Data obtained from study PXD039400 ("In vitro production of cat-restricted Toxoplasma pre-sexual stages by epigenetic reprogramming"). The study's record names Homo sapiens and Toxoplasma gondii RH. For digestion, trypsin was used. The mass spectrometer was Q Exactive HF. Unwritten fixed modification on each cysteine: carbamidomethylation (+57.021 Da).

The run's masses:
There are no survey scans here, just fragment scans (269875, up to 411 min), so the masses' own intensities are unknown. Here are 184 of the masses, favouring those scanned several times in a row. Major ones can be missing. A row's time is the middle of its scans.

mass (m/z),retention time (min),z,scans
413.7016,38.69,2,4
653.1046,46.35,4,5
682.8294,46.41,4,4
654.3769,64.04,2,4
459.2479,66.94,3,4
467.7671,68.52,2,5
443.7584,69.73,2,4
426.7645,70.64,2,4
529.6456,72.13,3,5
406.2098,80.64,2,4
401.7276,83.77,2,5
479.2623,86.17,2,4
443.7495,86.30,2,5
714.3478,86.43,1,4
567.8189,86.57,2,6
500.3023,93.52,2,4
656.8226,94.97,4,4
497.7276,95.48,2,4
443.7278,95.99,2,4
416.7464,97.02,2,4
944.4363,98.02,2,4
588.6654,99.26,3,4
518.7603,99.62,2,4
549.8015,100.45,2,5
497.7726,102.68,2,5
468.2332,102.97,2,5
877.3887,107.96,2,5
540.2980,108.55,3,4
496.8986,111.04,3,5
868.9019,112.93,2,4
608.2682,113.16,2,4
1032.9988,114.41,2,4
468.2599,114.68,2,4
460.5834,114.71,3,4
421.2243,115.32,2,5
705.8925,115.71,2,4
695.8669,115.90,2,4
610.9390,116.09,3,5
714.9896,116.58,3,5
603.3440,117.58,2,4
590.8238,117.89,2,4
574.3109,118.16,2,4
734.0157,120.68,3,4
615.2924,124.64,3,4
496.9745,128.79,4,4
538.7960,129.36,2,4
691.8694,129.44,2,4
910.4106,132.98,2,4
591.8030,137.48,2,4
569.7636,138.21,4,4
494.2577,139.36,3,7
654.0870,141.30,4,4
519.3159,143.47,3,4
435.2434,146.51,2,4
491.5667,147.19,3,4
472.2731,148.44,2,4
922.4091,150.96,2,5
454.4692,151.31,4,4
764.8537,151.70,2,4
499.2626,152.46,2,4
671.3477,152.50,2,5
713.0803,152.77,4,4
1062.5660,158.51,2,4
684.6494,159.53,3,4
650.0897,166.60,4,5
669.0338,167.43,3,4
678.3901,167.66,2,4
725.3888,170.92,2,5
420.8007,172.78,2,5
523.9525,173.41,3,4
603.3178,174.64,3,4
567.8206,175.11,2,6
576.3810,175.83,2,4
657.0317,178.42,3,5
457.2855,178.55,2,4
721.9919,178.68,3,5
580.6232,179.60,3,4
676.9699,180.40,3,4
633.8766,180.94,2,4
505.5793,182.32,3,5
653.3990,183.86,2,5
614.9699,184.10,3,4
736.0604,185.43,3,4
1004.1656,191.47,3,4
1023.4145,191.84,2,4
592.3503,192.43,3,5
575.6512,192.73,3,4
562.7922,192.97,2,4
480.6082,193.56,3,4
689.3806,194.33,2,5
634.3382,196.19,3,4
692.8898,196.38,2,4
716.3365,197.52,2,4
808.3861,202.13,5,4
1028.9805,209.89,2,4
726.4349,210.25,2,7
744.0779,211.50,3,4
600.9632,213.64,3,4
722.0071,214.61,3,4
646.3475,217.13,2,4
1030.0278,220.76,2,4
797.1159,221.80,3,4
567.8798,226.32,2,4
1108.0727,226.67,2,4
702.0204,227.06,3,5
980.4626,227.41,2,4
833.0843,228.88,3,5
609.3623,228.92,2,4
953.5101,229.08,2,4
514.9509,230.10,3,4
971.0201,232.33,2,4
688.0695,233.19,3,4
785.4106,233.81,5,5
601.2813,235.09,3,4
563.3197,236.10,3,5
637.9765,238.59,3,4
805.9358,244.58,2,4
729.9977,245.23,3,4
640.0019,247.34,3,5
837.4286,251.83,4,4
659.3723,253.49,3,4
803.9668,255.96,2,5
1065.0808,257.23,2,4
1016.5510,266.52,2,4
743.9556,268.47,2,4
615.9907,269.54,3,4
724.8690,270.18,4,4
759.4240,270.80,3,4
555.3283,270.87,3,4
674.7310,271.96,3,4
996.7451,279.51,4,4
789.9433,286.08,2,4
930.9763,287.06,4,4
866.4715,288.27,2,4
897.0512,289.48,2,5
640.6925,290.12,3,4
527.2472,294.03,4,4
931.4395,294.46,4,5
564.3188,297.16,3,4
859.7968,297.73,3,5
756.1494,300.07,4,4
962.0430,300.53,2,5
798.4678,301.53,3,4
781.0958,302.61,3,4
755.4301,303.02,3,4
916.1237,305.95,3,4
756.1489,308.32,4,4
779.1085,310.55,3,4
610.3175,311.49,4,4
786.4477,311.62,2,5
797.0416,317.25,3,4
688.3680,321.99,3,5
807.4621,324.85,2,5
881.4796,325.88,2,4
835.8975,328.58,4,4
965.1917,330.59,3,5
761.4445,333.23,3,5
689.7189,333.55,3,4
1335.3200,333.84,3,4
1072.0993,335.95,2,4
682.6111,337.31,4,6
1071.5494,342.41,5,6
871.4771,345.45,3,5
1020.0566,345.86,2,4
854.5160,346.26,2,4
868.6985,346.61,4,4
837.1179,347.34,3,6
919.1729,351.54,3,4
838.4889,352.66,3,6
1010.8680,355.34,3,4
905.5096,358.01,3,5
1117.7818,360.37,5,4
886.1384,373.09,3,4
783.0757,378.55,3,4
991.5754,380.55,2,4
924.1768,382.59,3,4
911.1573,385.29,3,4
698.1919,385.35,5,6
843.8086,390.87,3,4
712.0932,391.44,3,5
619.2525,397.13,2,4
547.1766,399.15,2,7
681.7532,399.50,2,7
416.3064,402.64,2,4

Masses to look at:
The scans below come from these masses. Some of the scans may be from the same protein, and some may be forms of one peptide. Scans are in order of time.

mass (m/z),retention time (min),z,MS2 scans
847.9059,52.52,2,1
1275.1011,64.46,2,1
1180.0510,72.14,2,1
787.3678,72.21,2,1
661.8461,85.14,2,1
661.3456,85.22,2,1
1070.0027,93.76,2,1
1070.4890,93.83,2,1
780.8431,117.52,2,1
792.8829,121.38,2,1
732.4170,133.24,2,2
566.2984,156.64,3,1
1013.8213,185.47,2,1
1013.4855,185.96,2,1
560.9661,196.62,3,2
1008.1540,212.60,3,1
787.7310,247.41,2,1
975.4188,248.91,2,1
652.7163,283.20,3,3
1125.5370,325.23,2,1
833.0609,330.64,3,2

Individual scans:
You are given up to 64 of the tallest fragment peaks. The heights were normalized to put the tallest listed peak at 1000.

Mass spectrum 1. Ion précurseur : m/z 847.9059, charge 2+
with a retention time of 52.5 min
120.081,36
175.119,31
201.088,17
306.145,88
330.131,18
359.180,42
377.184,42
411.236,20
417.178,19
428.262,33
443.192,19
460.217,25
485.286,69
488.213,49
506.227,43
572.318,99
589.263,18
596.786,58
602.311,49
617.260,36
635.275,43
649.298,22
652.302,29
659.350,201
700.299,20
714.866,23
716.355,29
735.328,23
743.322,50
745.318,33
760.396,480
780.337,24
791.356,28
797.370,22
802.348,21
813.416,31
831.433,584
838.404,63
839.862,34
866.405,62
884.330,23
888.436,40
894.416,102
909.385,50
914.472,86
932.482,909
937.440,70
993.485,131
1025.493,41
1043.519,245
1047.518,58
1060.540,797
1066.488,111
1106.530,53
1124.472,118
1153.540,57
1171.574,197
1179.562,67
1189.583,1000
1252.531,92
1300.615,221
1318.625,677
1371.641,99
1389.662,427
Identified fragments:
175.12 y1 +R
428.26 y4 +PGV
485.29 y5 +G
572.32 y6 +S
659.35 y7 +S
760.40 y8 +T
831.43 y9 +A
932.48 y10 +T
1060.54 y11 +Q
1189.58 y12 +E
1318.63 y13 +E
1389.66 y14 +A
306.15 b3 +TGF
377.18 b4 +A
506.23 b5 +E
411.24 y4-17
813.42 y9-18
914.47 y10-18
1043.52 y11-17
1171.57 y12-18
1300.62 y13-18
1371.64 y14-18
488.21 b5-18
617.26 b6-18
745.32 b7-18
201.09 internal AE
330.13 internal AEE
120.08 immonium F
Interpretation: TGFAEEQTATSSGPGVR
Probability: 0.99
Close rivals: none close
Source protein: Aminotransferase, class V superfamily protein (TGRH88_057240, A0A7J6JSK8, Toxoplasma gondii)

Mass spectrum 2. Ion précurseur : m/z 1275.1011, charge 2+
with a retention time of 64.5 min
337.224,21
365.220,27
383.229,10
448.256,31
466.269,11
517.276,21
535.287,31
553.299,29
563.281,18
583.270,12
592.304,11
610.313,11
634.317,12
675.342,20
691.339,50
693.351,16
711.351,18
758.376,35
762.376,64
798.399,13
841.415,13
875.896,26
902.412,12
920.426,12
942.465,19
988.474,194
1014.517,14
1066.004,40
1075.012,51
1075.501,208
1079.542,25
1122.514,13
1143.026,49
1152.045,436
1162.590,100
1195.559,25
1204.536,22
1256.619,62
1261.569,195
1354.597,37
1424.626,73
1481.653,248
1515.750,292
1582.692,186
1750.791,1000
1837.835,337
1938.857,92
Identified fragments:
563.28 y5
634.32 y6 +A
691.34 y7 +G
762.38 y8 +A
988.47 y10 +PE
1075.50 y11 +S
1204.54 y12 +E
1261.57 y13 +G
1424.63 y14 +Y
1481.65 y15 +G
1582.69 y16 +T
1750.79 y18 +PA
875.90 y18^2
1837.84 y19 +S
1938.86 y20 +T
1075.01 y22^2 +PL
1152.05 y24^2 +PG
1195.56 y25^2 +S
610.31 b7
798.40 b9 +TS
1066.00 y22-18^2
1143.03 y24-18^2
592.30 b7-18
693.35 b8-18
365.22 internal PGPL
466.27 internal PGPLT
553.30 internal PGPLTS
Interpretation: SASPGPLTSPATGYGESPEAGASAETR as its M+1 isotope
Probability: 0.99
Close rivals: none close
Source protein: Aminotransferase, class V superfamily protein (TGRH88_057240, A0A7J6JSK8, Toxoplasma gondii)

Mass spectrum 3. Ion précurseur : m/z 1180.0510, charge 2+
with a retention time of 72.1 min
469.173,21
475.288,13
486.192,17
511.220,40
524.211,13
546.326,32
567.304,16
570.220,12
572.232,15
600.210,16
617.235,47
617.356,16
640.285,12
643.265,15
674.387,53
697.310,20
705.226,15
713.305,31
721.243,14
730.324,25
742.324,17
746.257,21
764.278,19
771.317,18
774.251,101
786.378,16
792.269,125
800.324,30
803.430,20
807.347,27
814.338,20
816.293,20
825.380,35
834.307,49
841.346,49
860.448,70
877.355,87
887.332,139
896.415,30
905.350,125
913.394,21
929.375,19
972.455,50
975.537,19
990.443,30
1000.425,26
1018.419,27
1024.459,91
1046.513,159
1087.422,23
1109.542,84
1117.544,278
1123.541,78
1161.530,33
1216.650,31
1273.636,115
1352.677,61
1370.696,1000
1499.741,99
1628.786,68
Identified fragments:
475.29 y4
546.33 y5 +A
617.36 y6 +A
674.39 y7 +G
803.43 y8 +E
860.45 y9 +G
1046.51 y11 +GE
1117.54 y12 +A
1273.64 y14 +GV
1370.70 y15 +P
1499.74 y16 +E
1628.79 y17 +E
486.19 b6
617.24 b7 +M
730.32 b8 +L
972.46 y10-17
1352.68 y15-18
469.17 b6-17
600.21 b7-17
713.31 b8-17
841.35 b9-18
Interpretation: GGDAGQMLEEPGVAGEGEGAAQVTK as its M+1 isotope
Probability: 0.99
Close rivals: none close
Source protein: Aminotransferase, class V superfamily protein (TGRH88_057240, A0A7J6JSK8, Toxoplasma gondii)

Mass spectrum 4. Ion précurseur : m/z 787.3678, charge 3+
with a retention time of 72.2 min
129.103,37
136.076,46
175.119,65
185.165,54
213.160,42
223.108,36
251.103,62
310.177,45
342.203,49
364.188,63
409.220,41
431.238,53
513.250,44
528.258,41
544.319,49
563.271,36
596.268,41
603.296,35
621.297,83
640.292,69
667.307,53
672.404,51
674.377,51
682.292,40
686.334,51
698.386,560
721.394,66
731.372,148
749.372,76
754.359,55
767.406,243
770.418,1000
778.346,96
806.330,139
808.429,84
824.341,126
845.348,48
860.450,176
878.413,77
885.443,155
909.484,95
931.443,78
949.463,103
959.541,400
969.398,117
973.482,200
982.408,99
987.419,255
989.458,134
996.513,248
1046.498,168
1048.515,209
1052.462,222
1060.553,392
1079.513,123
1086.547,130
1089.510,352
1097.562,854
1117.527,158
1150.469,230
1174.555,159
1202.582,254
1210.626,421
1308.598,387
Identified fragments:
674.38 y7
860.45 y9 +GE
1046.50 y11 +GE
1117.53 y12 +A
129.10 y1-18
Interpretation: GGDAGQMLEEPGVAGEGEGAAQVTK as its M+2 isotope
Probability: 0.45
Close rivals: GGDAGQ(+0.98)MLEEPGVAGEGEGAAQVTK as its M+1 isotope (prob. 0.10); another sequence or form (prob. 0.45)
Source protein: Aminotransferase, class V superfamily protein (TGRH88_057240, A0A7J6JSK8, Toxoplasma gondii), if the peptide is right

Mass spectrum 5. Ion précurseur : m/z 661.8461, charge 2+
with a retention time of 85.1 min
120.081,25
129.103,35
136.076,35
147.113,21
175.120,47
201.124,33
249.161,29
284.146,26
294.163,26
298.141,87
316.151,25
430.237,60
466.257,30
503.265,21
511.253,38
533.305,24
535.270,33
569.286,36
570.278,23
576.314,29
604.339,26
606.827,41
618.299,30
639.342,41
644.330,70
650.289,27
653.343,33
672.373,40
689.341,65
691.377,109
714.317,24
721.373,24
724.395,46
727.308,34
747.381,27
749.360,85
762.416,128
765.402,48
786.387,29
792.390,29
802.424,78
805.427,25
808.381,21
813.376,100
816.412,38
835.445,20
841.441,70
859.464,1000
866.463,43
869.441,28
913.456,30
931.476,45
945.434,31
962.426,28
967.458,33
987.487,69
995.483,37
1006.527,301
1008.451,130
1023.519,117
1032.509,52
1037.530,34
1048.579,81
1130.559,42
Identified fragments:
175.12 y1 +R
533.31 y5
604.34 y6 +A
691.38 y7 +S
762.42 y8 +A
859.46 y9 +P
430.24 y9^2
1006.53 y10 +F
316.15 b3 +DTV
294.16 y6-17^2
841.44 y9-18
298.14 b3-18
201.12 internal TV
120.08 immonium F
Interpretation: DTVFPASASALSR as its M+1 isotope
Probability: 0.99
Close rivals: none close
Source protein: Aminotransferase, class V superfamily protein (TGRH88_057240, A0A7J6JSK8, Toxoplasma gondii)

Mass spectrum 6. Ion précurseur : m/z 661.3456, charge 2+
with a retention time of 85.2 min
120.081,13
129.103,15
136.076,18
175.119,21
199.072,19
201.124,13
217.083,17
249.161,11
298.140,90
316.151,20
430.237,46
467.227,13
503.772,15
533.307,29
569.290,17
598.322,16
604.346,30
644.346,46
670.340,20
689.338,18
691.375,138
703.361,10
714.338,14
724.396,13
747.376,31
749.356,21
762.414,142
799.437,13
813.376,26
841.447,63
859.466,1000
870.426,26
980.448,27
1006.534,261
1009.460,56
Identified fragments:
175.12 y1 +R
533.31 y5
604.35 y6 +A
691.38 y7 +S
762.41 y8 +A
859.47 y9 +P
430.24 y9^2
1006.53 y10 +F
503.77 y10^2
217.08 b2 +DT
316.15 b3 +V
199.07 b2-18
298.14 b3-18
201.12 internal TV
120.08 immonium F
Interpretation: DTVFPASASALSR
Probability: 0.99
Close rivals: none close
Source protein: Aminotransferase, class V superfamily protein (TGRH88_057240, A0A7J6JSK8, Toxoplasma gondii)

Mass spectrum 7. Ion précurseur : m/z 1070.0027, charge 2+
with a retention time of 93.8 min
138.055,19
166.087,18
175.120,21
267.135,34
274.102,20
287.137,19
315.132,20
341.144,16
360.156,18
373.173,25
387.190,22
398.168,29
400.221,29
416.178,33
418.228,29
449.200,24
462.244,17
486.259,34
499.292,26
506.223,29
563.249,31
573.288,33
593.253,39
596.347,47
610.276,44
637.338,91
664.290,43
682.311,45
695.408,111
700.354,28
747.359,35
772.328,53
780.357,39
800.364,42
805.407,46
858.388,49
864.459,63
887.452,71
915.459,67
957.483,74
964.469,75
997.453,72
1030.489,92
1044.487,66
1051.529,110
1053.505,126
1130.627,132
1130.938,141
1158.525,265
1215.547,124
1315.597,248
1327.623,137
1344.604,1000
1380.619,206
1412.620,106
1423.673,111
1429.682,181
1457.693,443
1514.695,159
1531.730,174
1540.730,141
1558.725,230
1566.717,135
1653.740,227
Identified fragments:
166.09 y1 +F
267.14 y2 +T
682.31 y7
1380.62 y13
1566.72 y15 +AD
1653.74 y16 +S
373.17 b4
486.26 b5 +L
573.29 b6 +S
915.46 b9 +ADR
1044.49 b10 +E
1158.53 b11 +N
1215.55 b12 +G
1344.60 b13 +E
1457.69 b14 +L
1558.73 b15 +T
449.20 y4-18
506.22 y5-18
563.25 y6-18
664.29 y7-18
1540.73 b15-18
274.10 internal SAD
287.14 internal TGGA
315.13 internal GGAE
387.19 internal SADL
Interpretation: VSADLSADRENGELTGGAETF
Probability: 0.99
Close rivals: none close
Source protein: Aminotransferase, class V superfamily protein (TGRH88_057240, A0A7J6JSK8, Toxoplasma gondii)

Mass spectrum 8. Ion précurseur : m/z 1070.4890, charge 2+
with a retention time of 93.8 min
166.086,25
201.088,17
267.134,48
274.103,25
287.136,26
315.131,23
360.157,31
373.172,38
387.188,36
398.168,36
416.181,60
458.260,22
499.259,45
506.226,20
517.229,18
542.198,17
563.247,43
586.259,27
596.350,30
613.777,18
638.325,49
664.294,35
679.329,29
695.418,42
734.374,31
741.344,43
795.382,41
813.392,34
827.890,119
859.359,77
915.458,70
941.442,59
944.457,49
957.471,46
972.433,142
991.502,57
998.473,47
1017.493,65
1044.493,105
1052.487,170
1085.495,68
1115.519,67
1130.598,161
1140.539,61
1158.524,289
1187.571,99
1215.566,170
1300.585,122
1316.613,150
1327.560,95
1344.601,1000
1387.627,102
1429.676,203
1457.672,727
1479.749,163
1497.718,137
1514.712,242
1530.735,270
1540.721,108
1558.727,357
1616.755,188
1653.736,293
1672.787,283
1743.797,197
Identified fragments:
166.09 y1 +F
267.13 y2 +T
795.38 y8
1653.74 y16
941.44 y18^2 +DL
373.17 b4
915.46 b9
1044.49 b10 +E
1158.52 b11 +N
1215.57 b12 +G
1344.60 b13 +E
1457.67 b14 +L
1558.73 b15 +T
1672.79 b17 +GG
1743.80 b18 +A
506.23 y5-18
563.25 y6-18
664.29 y7-18
741.34 b8-18
1140.54 b11-18
1327.56 b13-17
1540.72 b15-18
827.89 b17-18^2
1187.57 a12
1316.61 a13
1530.74 a15
201.09 internal AE
274.10 internal SAD
287.14 internal TGGA
315.13 internal GGAE
387.19 internal SADL
Interpretation: VSADLSADRENGELTGGAETF as its M+1 isotope
Probability: 0.90
Close rivals: none close
Source protein: Aminotransferase, class V superfamily protein (TGRH88_057240, A0A7J6JSK8, Toxoplasma gondii)

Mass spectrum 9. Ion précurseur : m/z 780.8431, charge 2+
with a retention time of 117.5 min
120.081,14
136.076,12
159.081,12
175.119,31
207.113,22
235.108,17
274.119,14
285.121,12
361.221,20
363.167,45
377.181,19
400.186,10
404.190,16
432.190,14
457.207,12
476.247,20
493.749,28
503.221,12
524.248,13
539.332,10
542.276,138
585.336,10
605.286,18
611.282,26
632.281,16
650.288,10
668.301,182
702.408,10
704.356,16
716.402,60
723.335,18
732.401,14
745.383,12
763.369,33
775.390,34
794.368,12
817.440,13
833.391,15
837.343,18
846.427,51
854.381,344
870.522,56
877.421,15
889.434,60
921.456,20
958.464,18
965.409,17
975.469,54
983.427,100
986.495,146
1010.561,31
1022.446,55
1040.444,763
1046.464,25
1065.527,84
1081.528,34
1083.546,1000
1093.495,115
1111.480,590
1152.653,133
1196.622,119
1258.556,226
Identified fragments:
175.12 y1 +R
377.18 y3 +SD
524.25 y4 +F
611.28 y5 +S
668.30 y6 +G
854.38 y7 +W
983.43 y8 +E
1040.44 y9 +G
1111.48 y10 +A
1258.56 y11 +F
650.29 y6-18
965.41 y8-18
1022.45 y9-18
285.12 b4-18
432.19 b5-18
503.22 b6-18
120.08 immonium F
Interpretation: ASGSFAGEWGSFSDR
Probability: 0.99
Close rivals: none close
Source protein: Aminotransferase, class V superfamily protein (TGRH88_057240, A0A7J6JSK8, Toxoplasma gondii)
Likely interfering peptide: SFQLPPNAVEDSVR (2+), giving b2 235.11, y3 361.22, b3 363.17, y4 476.25, y5 605.29, y6 704.36, y8 889.43, y9 986.50, b10 1083.55

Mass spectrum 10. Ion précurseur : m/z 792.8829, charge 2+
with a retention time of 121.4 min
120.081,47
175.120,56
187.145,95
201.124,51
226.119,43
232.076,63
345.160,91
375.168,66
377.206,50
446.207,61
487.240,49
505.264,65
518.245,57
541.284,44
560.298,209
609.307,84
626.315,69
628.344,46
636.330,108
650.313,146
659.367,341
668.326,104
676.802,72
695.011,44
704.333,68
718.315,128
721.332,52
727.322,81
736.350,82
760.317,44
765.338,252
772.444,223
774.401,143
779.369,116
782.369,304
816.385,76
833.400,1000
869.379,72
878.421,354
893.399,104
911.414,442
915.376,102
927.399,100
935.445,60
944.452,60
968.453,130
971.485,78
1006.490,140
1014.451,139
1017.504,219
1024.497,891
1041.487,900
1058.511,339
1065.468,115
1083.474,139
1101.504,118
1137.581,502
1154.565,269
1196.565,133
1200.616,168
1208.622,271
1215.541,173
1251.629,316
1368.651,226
Identified fragments:
650.31 y6
765.34 y7 +D
878.42 y8 +L
1041.49 y9 +Y
1154.57 y10 +L
1251.63 y11 +P
626.32 y11^2
935.45 b8
505.26 internal LYLD
120.08 immonium F
Interpretation: EGFPLYLDNNSSTK
Probability: 0.90
Close rivals: none close
Source protein: Aminotransferase, class V superfamily protein (TGRH88_057240, A0A7J6JSK8, Toxoplasma gondii)

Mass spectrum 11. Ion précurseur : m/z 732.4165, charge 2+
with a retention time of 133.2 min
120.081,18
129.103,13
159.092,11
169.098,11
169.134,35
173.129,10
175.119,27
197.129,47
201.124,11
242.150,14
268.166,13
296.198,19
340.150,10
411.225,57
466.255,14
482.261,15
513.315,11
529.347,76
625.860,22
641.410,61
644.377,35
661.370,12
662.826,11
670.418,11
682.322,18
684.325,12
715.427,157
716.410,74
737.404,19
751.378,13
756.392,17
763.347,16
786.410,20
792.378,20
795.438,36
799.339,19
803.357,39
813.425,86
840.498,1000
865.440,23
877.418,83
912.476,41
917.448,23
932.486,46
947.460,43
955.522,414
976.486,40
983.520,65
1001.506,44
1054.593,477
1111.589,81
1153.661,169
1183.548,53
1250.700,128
Identified fragments:
175.12 y1 +R
529.35 y5
644.38 y6 +D
840.50 y8 +PV
955.52 y9 +D
1054.59 y10 +V
1153.66 y11 +V
625.86 y12^2 +P
169.10 internal AP
169.13 internal PV-28
197.13 internal PV
242.15 internal AVA
268.17 internal APV
296.20 internal PVV
411.23 internal PVVD
482.26 internal PVDAV
Interpretation: AAAPVVDPVDAVALR
Probability: 0.99
Close rivals: none close
Source protein: Eukaryotic translation initiation factor 3 subunit J (BN1205_068000, B9PMU8, Toxoplasma gondii)

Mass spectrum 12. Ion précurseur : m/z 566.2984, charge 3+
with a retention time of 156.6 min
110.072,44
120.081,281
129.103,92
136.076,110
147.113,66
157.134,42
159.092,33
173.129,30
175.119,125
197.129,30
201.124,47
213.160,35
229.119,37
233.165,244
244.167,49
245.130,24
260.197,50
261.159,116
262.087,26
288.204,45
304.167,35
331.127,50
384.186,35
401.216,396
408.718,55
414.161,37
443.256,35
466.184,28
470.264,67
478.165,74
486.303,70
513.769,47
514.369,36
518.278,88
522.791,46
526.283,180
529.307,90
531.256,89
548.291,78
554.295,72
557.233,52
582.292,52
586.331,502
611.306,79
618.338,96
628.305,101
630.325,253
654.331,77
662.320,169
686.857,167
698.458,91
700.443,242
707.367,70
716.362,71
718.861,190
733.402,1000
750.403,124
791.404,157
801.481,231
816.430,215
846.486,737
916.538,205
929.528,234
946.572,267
Identified fragments:
175.12 y1 +R
304.17 y2 +E
401.22 y3 +P
529.31 y4 +K
586.33 y5 +G
733.40 y6 +F
846.49 y7 +L
554.30 y9^2 +NM(+15.99)
662.32 y11^2 +SE
718.86 y12^2 +I
261.16 b2 +FL
384.19 y3-17
716.36 y6-17
929.53 y8-64
630.33 y11-64^2
443.26 b4-18
233.17 a2
173.13 internal IS-28
201.12 internal IS
262.09 internal NM(+15.99)
331.13 internal SEN
478.17 internal SENM(+15.99)
120.08 immonium F
Interpretation: FLISENM(+15.99)LFGKPER
Probability: 0.99
Close rivals: none close
Source protein: Aminotransferase, class V superfamily protein (TGRH88_057240, A0A7J6JSK8, Toxoplasma gondii)

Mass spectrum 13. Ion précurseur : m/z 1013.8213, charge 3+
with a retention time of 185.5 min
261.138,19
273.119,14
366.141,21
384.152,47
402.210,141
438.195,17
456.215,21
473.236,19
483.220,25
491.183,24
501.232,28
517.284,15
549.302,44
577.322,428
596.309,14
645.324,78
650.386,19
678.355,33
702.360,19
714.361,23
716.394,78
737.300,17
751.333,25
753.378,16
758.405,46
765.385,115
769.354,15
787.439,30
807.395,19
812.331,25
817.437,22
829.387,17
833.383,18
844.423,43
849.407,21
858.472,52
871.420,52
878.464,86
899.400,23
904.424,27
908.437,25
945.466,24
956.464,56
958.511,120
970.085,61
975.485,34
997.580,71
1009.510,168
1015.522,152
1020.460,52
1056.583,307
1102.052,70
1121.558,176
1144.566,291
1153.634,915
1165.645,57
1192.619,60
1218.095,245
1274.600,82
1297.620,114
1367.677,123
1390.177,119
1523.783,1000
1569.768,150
Identified fragments:
716.39 y8
787.44 y9 +A
858.47 y10 +A
1056.58 y12 +PT
1153.63 y13 +P
577.32 y13^2
1144.57 y23^2
1218.10 y24^2 +F
491.18 b4
751.33 b6 +LF
812.33 b14^2
Interpretation: LM(+15.99)DDLFSGCERPADYVPPTAASAVAAAAR as its M+1 isotope
Probability: 0.90
Close rivals: none close
Source protein: Eukaryotic translation initiation factor 3 subunit J (BN1205_068000, B9PMU8, Toxoplasma gondii)

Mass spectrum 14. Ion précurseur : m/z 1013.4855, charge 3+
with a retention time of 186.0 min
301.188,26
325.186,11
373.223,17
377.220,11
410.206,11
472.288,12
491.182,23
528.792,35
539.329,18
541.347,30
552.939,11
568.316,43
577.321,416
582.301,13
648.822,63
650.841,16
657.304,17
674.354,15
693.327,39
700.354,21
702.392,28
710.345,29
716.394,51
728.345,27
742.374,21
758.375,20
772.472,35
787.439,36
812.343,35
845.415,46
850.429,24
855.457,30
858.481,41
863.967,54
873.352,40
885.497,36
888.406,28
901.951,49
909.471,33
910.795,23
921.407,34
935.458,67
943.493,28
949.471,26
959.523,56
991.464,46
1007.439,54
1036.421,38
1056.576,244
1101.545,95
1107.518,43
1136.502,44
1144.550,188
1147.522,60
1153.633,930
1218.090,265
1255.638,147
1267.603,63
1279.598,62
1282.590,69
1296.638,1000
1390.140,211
Identified fragments:
716.39 y8
787.44 y9 +A
858.48 y10 +A
959.52 y11 +T
1056.58 y12 +P
528.79 y12^2
1153.63 y13 +P
577.32 y13^2
1144.55 y23^2
1218.09 y24^2 +F
491.18 b4
812.34 b14^2
568.32 y13-18^2
Interpretation: LM(+15.99)DDLFSGCERPADYVPPTAASAVAAAAR
Probability: 0.90
Close rivals: none close
Source protein: Eukaryotic translation initiation factor 3 subunit J (BN1205_068000, B9PMU8, Toxoplasma gondii)

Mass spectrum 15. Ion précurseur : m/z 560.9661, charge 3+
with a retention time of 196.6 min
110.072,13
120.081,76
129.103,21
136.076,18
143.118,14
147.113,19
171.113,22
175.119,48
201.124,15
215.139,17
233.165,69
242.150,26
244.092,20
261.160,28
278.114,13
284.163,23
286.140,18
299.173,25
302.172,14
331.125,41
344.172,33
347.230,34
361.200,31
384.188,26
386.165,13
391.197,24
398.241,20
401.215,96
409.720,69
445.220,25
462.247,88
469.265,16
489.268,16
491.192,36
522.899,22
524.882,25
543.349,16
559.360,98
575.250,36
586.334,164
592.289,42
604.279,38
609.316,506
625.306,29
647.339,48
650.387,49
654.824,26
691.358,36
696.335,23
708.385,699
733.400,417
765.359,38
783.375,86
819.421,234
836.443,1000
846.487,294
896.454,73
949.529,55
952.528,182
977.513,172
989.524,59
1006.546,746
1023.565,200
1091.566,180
Relative to scan 12, the neutral mass is about 16.00 Da lighter. The peaks in common include scan 12's b2, y1, y3, y5, y6 and y7.
Identified fragments:
175.12 y1 +R
401.22 y3 +PE
586.33 y5 +GK
733.40 y6 +F
846.49 y7 +L
977.51 y8 +M
489.27 y8^2
1091.57 y9 +N
261.16 b2 +FL
384.19 y3-17
233.17 a2
331.13 internal SEN
120.08 immonium F
Interpretation: FLISENMLFGKPER
Probability: 0.99
Close rivals: none close
Source protein: Aminotransferase, class V superfamily protein (TGRH88_057240, A0A7J6JSK8, Toxoplasma gondii)
Likely interfering peptide: M(+15.99)QTNLQTLGEVLLSHSSTHK (4+), giving y1 147.11, b4 491.19, b5 604.28, y7 783.38, y8 896.45

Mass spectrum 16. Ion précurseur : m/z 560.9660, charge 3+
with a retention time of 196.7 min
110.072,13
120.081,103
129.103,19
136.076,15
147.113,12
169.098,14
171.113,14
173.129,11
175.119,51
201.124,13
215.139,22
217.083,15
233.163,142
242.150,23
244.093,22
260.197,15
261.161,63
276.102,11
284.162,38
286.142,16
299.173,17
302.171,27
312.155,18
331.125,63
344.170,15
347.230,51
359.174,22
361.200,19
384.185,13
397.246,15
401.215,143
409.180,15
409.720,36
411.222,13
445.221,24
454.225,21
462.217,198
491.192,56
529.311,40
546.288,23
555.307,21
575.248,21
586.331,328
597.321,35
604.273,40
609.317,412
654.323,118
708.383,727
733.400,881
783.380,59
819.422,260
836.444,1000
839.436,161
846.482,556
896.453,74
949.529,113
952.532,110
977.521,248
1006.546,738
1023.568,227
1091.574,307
The same precursor as scan 15 and at about the same time. The peaks in common include scan 15's b2, y1, y3, y5, y6, y7, y8 and y9.
Identified fragments:
175.12 y1 +R
401.22 y3 +PE
529.31 y4 +K
586.33 y5 +G
733.40 y6 +F
846.48 y7 +L
977.52 y8 +M
1091.57 y9 +N
546.29 y9^2
654.32 y11^2 +SE
261.16 b2 +FL
384.19 y3-17
233.16 a2
331.13 internal SEN
359.17 internal NML
120.08 immonium F
Interpretation: FLISENMLFGKPER
Probability: 0.99
Close rivals: none close
Source protein: Aminotransferase, class V superfamily protein (TGRH88_057240, A0A7J6JSK8, Toxoplasma gondii)

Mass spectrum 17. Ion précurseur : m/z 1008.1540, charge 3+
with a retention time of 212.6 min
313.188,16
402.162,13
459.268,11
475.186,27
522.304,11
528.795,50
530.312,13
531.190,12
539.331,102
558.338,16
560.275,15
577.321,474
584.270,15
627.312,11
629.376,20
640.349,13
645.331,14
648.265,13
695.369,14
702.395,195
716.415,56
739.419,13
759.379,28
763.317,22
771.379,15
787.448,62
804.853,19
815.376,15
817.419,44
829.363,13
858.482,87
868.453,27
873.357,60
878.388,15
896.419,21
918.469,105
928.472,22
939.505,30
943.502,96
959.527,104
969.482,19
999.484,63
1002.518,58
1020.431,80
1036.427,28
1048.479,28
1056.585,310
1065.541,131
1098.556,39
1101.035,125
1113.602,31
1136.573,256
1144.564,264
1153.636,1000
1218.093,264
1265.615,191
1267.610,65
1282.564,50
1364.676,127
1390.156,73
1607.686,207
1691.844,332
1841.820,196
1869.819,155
Compared with scan 14, this peptide measures about 15.99 Da lighter. The peaks in common include scan 14's y10, y11, y12, y12^2, y13, y13^2, y23^2 and y24^2. Shifted by that mass: scan 14's b4 to 475.19.
Identified fragments:
459.27 y5
558.34 y6 +V
629.38 y7 +A
716.42 y8 +S
787.45 y9 +A
858.48 y10 +A
959.53 y11 +T
1056.59 y12 +P
528.80 y12^2
1153.64 y13 +P
577.32 y13^2
1101.04 y22^2
1144.56 y23^2 +S
1218.09 y24^2 +F
475.19 b4
1607.69 b14
1869.82 b16 +YV
1841.82 a16
313.19 internal AVAA
Interpretation: LMDDLFSGCERPADYVPPTAASAVAAAAR
Probability: 0.99
Close rivals: none close
Source protein: Eukaryotic translation initiation factor 3 subunit J (BN1205_068000, B9PMU8, Toxoplasma gondii)
Likely interfering peptide: SGDAAM(+15.99)VNMEPSKPMVVEAFTDYPPLGR (3+), giving b5 402.16, y5 539.33, b7 648.27, y6 702.40, y7 817.42, y8 918.47, y9 1065.54, y10 1136.57, y11 1265.62, y15 1691.84

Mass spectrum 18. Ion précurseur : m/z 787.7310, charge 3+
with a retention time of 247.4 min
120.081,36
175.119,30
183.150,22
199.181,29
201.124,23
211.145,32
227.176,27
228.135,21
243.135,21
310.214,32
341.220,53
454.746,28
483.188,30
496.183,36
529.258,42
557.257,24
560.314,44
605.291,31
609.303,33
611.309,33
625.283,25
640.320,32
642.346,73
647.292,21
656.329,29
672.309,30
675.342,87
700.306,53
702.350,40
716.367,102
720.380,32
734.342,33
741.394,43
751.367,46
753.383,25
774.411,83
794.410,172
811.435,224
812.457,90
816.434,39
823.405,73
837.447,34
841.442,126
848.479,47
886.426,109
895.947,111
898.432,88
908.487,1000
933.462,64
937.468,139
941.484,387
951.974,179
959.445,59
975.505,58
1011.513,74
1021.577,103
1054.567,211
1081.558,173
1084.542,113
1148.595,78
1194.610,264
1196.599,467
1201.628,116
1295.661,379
Identified fragments:
175.12 y1 +R
611.31 y5
811.44 y7 +SL
908.49 y8 +P
454.75 y8^2
1021.58 y9 +L
794.41 y7-17
975.51 y17-18^2
1084.54 b20-18^2
120.08 immonium F
Interpretation: TPHGEGDKPFSWLPSLTSTFR as its M+1 isotope
Probability: 0.75
Close rivals: another sequence or form (prob. 0.25)
Source protein: Aminotransferase, class V superfamily protein (TGRH88_057240, A0A7J6JSK8, Toxoplasma gondii), if the peptide is right

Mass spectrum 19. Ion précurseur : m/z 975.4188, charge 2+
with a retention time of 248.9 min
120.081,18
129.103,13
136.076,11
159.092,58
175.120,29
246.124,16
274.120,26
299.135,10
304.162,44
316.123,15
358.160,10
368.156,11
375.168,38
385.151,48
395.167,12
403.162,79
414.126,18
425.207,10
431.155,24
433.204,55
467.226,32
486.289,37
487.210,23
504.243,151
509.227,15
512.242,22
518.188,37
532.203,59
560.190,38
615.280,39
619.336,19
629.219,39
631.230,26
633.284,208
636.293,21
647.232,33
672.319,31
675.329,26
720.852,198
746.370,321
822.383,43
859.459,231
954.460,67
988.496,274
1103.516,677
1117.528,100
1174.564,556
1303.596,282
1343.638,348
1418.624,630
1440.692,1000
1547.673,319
Identified fragments:
175.12 y1 +R
304.16 y2 +E
433.20 y3 +E
504.24 y4 +A
633.28 y5 +E
746.37 y6 +L
859.46 y7 +I
988.50 y8 +E
1103.52 y9 +D
1174.56 y10 +A
1303.60 y11 +E
1418.62 y12 +D
1547.67 y13 +E
403.16 b3 +(+42.01)-SSW
532.20 b4 +E
647.23 b5 +D
487.21 y4-17
615.28 y5-18
385.15 b3-18
629.22 b5-18
375.17 a3
246.12 internal SW-28
274.12 internal SW
358.16 internal DEI
431.16 internal WED
518.19 internal SWED
159.09 immonium W
Interpretation: (+42.01)-SSWEDEADEILEAEER
Probability: 0.99
Close rivals: none close
Source protein: Eukaryotic translation initiation factor 3 subunit J (BN1205_068000, B9PMU8, Toxoplasma gondii)

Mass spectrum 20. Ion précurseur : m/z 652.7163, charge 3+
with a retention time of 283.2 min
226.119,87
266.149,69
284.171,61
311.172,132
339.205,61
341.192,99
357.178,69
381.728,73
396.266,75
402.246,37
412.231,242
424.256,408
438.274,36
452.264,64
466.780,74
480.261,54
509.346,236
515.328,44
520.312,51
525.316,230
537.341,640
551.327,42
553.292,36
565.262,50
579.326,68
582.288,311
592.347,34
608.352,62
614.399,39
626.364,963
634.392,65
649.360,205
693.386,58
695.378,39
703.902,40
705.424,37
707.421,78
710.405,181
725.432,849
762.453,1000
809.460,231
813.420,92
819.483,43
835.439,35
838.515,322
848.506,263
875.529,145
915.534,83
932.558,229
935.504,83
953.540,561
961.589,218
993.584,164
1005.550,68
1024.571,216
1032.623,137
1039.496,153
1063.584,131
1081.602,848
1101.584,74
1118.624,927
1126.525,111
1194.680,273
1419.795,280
Identified fragments:
284.17 y2 +HK
341.19 y3 +G
412.23 y4 +A
525.32 y5 +I
626.36 y6 +T
725.43 y7 +V
838.52 y8 +L
953.54 y9 +D
1024.57 y10 +A
1081.60 y11 +G
1194.68 y12 +L
1419.80 y14 +PQ
710.41 y14^2
424.26 b4
537.34 b5 +I
634.39 b6 +P
762.45 b7 +Q
875.53 b8 +L
932.56 b9 +G
1118.62 b11 +AD
608.35 y6-18
707.42 y7-18
1063.58 y11-18
520.31 b5-17
915.53 b9-17
1101.58 b11-17
509.35 a5
226.12 internal PQ
311.17 internal PVN
339.21 internal IPQ
357.18 internal LGAD
582.29 internal PQLGAD
Interpretation: IPVNIPQLGADLVTIAGHK
Probability: 0.75
Close rivals: PIVNIPQLGADLVTIAGHK (prob. 0.25)
Source protein: Aminotransferase, class V superfamily protein (TGRH88_057240, A0A7J6JSK8, Toxoplasma gondii), if the peptide is right

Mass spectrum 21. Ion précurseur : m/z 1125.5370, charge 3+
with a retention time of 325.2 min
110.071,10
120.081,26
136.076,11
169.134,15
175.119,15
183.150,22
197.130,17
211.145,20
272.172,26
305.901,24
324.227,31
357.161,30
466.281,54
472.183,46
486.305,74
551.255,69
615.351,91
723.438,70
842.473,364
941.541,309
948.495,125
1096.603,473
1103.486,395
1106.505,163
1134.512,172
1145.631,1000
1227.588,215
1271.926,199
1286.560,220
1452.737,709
Identified fragments:
175.12 y1 +R
272.17 y2 +P
486.31 y4 +TL
615.35 y5 +E
842.47 y7 +NL
941.54 y8 +V
1145.63 y10 +GF
1452.74 y12 +CF
1103.49 b9
1286.56 b11-17
169.13 internal PV-28
183.15 internal LP-28
197.13 internal PV
211.15 internal LP
357.16 internal CPV
110.07 immonium H
120.08 immonium F
Interpretation: FLEEDHGFQVTFCPVDCFGFVNLETLPR as its M+1 isotope
Probability: 0.90
Close rivals: none close
Source protein: Aminotransferase, class V superfamily protein (TGRH88_057240, A0A7J6JSK8, Toxoplasma gondii)

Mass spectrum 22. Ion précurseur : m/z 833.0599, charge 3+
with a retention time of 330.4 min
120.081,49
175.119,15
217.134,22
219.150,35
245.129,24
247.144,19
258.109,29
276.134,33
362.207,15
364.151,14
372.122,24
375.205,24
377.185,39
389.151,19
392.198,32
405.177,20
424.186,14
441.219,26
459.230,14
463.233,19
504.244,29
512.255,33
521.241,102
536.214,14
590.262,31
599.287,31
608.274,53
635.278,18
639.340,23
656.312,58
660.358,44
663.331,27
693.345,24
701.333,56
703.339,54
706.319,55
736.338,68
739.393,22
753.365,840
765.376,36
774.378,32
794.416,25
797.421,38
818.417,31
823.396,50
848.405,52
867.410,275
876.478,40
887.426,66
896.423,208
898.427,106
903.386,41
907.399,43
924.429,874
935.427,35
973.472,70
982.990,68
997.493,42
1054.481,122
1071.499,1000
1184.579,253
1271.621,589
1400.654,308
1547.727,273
Identified fragments:
175.12 y1 +R
441.22 y3 +HE
512.26 y4 +A
599.29 y5 +S
656.31 y6 +G
753.37 y7 +P
377.19 y7^2
867.41 y8 +N
924.43 y9 +G
1071.50 y10 +F
1184.58 y11 +L
1271.62 y12 +S
1400.65 y13 +E
1547.73 y14 +F
774.38 y14^2
896.42 y16^2 +PF
247.14 b2 +VF
375.21 b3 +Q
504.24 b4 +E
635.28 b5 +M
706.32 b6 +A
736.34 y7-17
907.40 y9-17
1054.48 y10-17
887.43 y16-18^2
219.15 a2
217.13 internal PF-28
245.13 internal PF
258.11 internal QE
276.13 internal FQ
364.15 internal FES
389.15 internal QEM
392.20 internal PFF
405.18 internal FQE
424.19 internal FFE
463.23 internal APFF
521.24 internal PFFE
536.21 internal FQEM
608.27 internal PFFES
120.08 immonium F
Interpretation: VFQEMAPFFESLFGNPGSAHER
Probability: 0.99
Close rivals: none close
Source protein: Aminotransferase, class V superfamily protein (TGRH88_057240, A0A7J6JSK8, Toxoplasma gondii)

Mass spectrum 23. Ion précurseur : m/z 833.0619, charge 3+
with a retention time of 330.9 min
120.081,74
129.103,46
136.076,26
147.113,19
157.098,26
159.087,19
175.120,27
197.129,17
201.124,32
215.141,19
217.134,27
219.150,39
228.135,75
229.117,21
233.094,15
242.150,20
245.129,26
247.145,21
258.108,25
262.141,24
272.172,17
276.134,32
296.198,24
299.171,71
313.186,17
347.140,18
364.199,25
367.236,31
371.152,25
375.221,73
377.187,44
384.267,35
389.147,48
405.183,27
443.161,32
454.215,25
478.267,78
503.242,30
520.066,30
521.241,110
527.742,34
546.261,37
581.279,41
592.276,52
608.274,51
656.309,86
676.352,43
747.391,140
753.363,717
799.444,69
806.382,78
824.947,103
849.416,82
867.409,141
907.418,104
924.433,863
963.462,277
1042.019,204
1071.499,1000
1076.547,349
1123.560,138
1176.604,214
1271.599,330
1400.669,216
Same precursor as scan 22. The peaks in common include scan 22's y1, y6, y7, y7^2, y8, y9, y10 and y13.
Identified fragments:
175.12 y1 +R
656.31 y6
753.36 y7 +P
377.19 y7^2
867.41 y8 +N
924.43 y9 +G
1071.50 y10 +F
1400.67 y13 +ESL
247.15 b2 +VF
581.28 y5-18
527.74 y10-17^2
219.15 a2
201.12 internal SL
217.13 internal PF-28
245.13 internal PF
258.11 internal QE
276.13 internal FQ
389.15 internal QEM
521.24 internal PFFE
608.27 internal PFFES
120.08 immonium F
Interpretation: VFQEMAPFFESLFGNPGSAHER
Probability: 0.90
Close rivals: none close
Source protein: Aminotransferase, class V superfamily protein (TGRH88_057240, A0A7J6JSK8, Toxoplasma gondii)

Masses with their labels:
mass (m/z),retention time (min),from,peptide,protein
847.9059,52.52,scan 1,TGFAEEQTATSSGPGVR,"Aminotransferase, class V superfamily protein (A0A7J6JSK8)"
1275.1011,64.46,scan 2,SASPGPLTSPATGYGESPEAGASAETR as its M+1 isotope,"Aminotransferase, class V superfamily protein (A0A7J6JSK8)"
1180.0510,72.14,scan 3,GGDAGQMLEEPGVAGEGEGAAQVTK as its M+1 isotope,"Aminotransferase, class V superfamily protein (A0A7J6JSK8)"
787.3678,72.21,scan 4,GGDAGQMLEEPGVAGEGEGAAQVTK as its M+2 isotope (only a guess),"Aminotransferase, class V superfamily protein (A0A7J6JSK8), if the peptide is right"
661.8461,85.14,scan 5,DTVFPASASALSR as its M+1 isotope,"Aminotransferase, class V superfamily protein (A0A7J6JSK8)"
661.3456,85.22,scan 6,DTVFPASASALSR,"Aminotransferase, class V superfamily protein (A0A7J6JSK8)"
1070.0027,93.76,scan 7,VSADLSADRENGELTGGAETF,"Aminotransferase, class V superfamily protein (A0A7J6JSK8)"
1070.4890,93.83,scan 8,VSADLSADRENGELTGGAETF as its M+1 isotope,"Aminotransferase, class V superfamily protein (A0A7J6JSK8)"
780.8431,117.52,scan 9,ASGSFAGEWGSFSDR,"Aminotransferase, class V superfamily protein (A0A7J6JSK8)"
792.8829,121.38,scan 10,EGFPLYLDNNSSTK,"Aminotransferase, class V superfamily protein (A0A7J6JSK8)"
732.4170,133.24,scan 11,AAAPVVDPVDAVALR,Eukaryotic translation initiation factor 3 subunit J (B9PMU8)
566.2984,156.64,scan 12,FLISENM(+15.99)LFGKPER,"Aminotransferase, class V superfamily protein (A0A7J6JSK8)"
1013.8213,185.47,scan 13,LM(+15.99)DDLFSGCERPADYVPPTAASAVAAAAR as its M+1 isotope,Eukaryotic translation initiation factor 3 subunit J (B9PMU8)
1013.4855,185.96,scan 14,LM(+15.99)DDLFSGCERPADYVPPTAASAVAAAAR,Eukaryotic translation initiation factor 3 subunit J (B9PMU8)
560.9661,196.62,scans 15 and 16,FLISENMLFGKPER,"Aminotransferase, class V superfamily protein (A0A7J6JSK8)"
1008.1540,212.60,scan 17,LMDDLFSGCERPADYVPPTAASAVAAAAR,Eukaryotic translation initiation factor 3 subunit J (B9PMU8)
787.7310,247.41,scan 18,TPHGEGDKPFSWLPSLTSTFR as its M+1 isotope (uncertain),"Aminotransferase, class V superfamily protein (A0A7J6JSK8), if the peptide is right"
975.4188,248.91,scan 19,(+42.01)-SSWEDEADEILEAEER,Eukaryotic translation initiation factor 3 subunit J (B9PMU8)
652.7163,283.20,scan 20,IPVNIPQLGADLVTIAGHK (uncertain),"Aminotransferase, class V superfamily protein (A0A7J6JSK8), if the peptide is right"
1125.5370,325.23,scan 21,FLEEDHGFQVTFCPVDCFGFVNLETLPR as its M+1 isotope,"Aminotransferase, class V superfamily protein (A0A7J6JSK8)"
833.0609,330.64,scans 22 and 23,VFQEMAPFFESLFGNPGSAHER,"Aminotransferase, class V superfamily protein (A0A7J6JSK8)"

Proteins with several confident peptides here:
- Scans 1, 2, 3, 5, 6, 7, 8, 9, 10, 12, 15, 16, 21, 22 and 23: 10 peptides of Aminotransferase, class V superfamily protein (TGRH88_057240, A0A7J6JSK8, Toxoplasma gondii). These scans cover residues 197-210, 215-236, 308-335, 479-505, 532-573, 609-621, 644-658 and 813-847 of its 847 residues. Scans 4, 18 and 20 may belong here too.
- Scans 11, 13, 14, 17 and 19: 3 peptides of Eukaryotic translation initiation factor 3 subunit J (BN1205_068000, B9PMU8, Toxoplasma gondii). These scans cover residues 2-17, 71-99 and 105-119 of its 227 residues.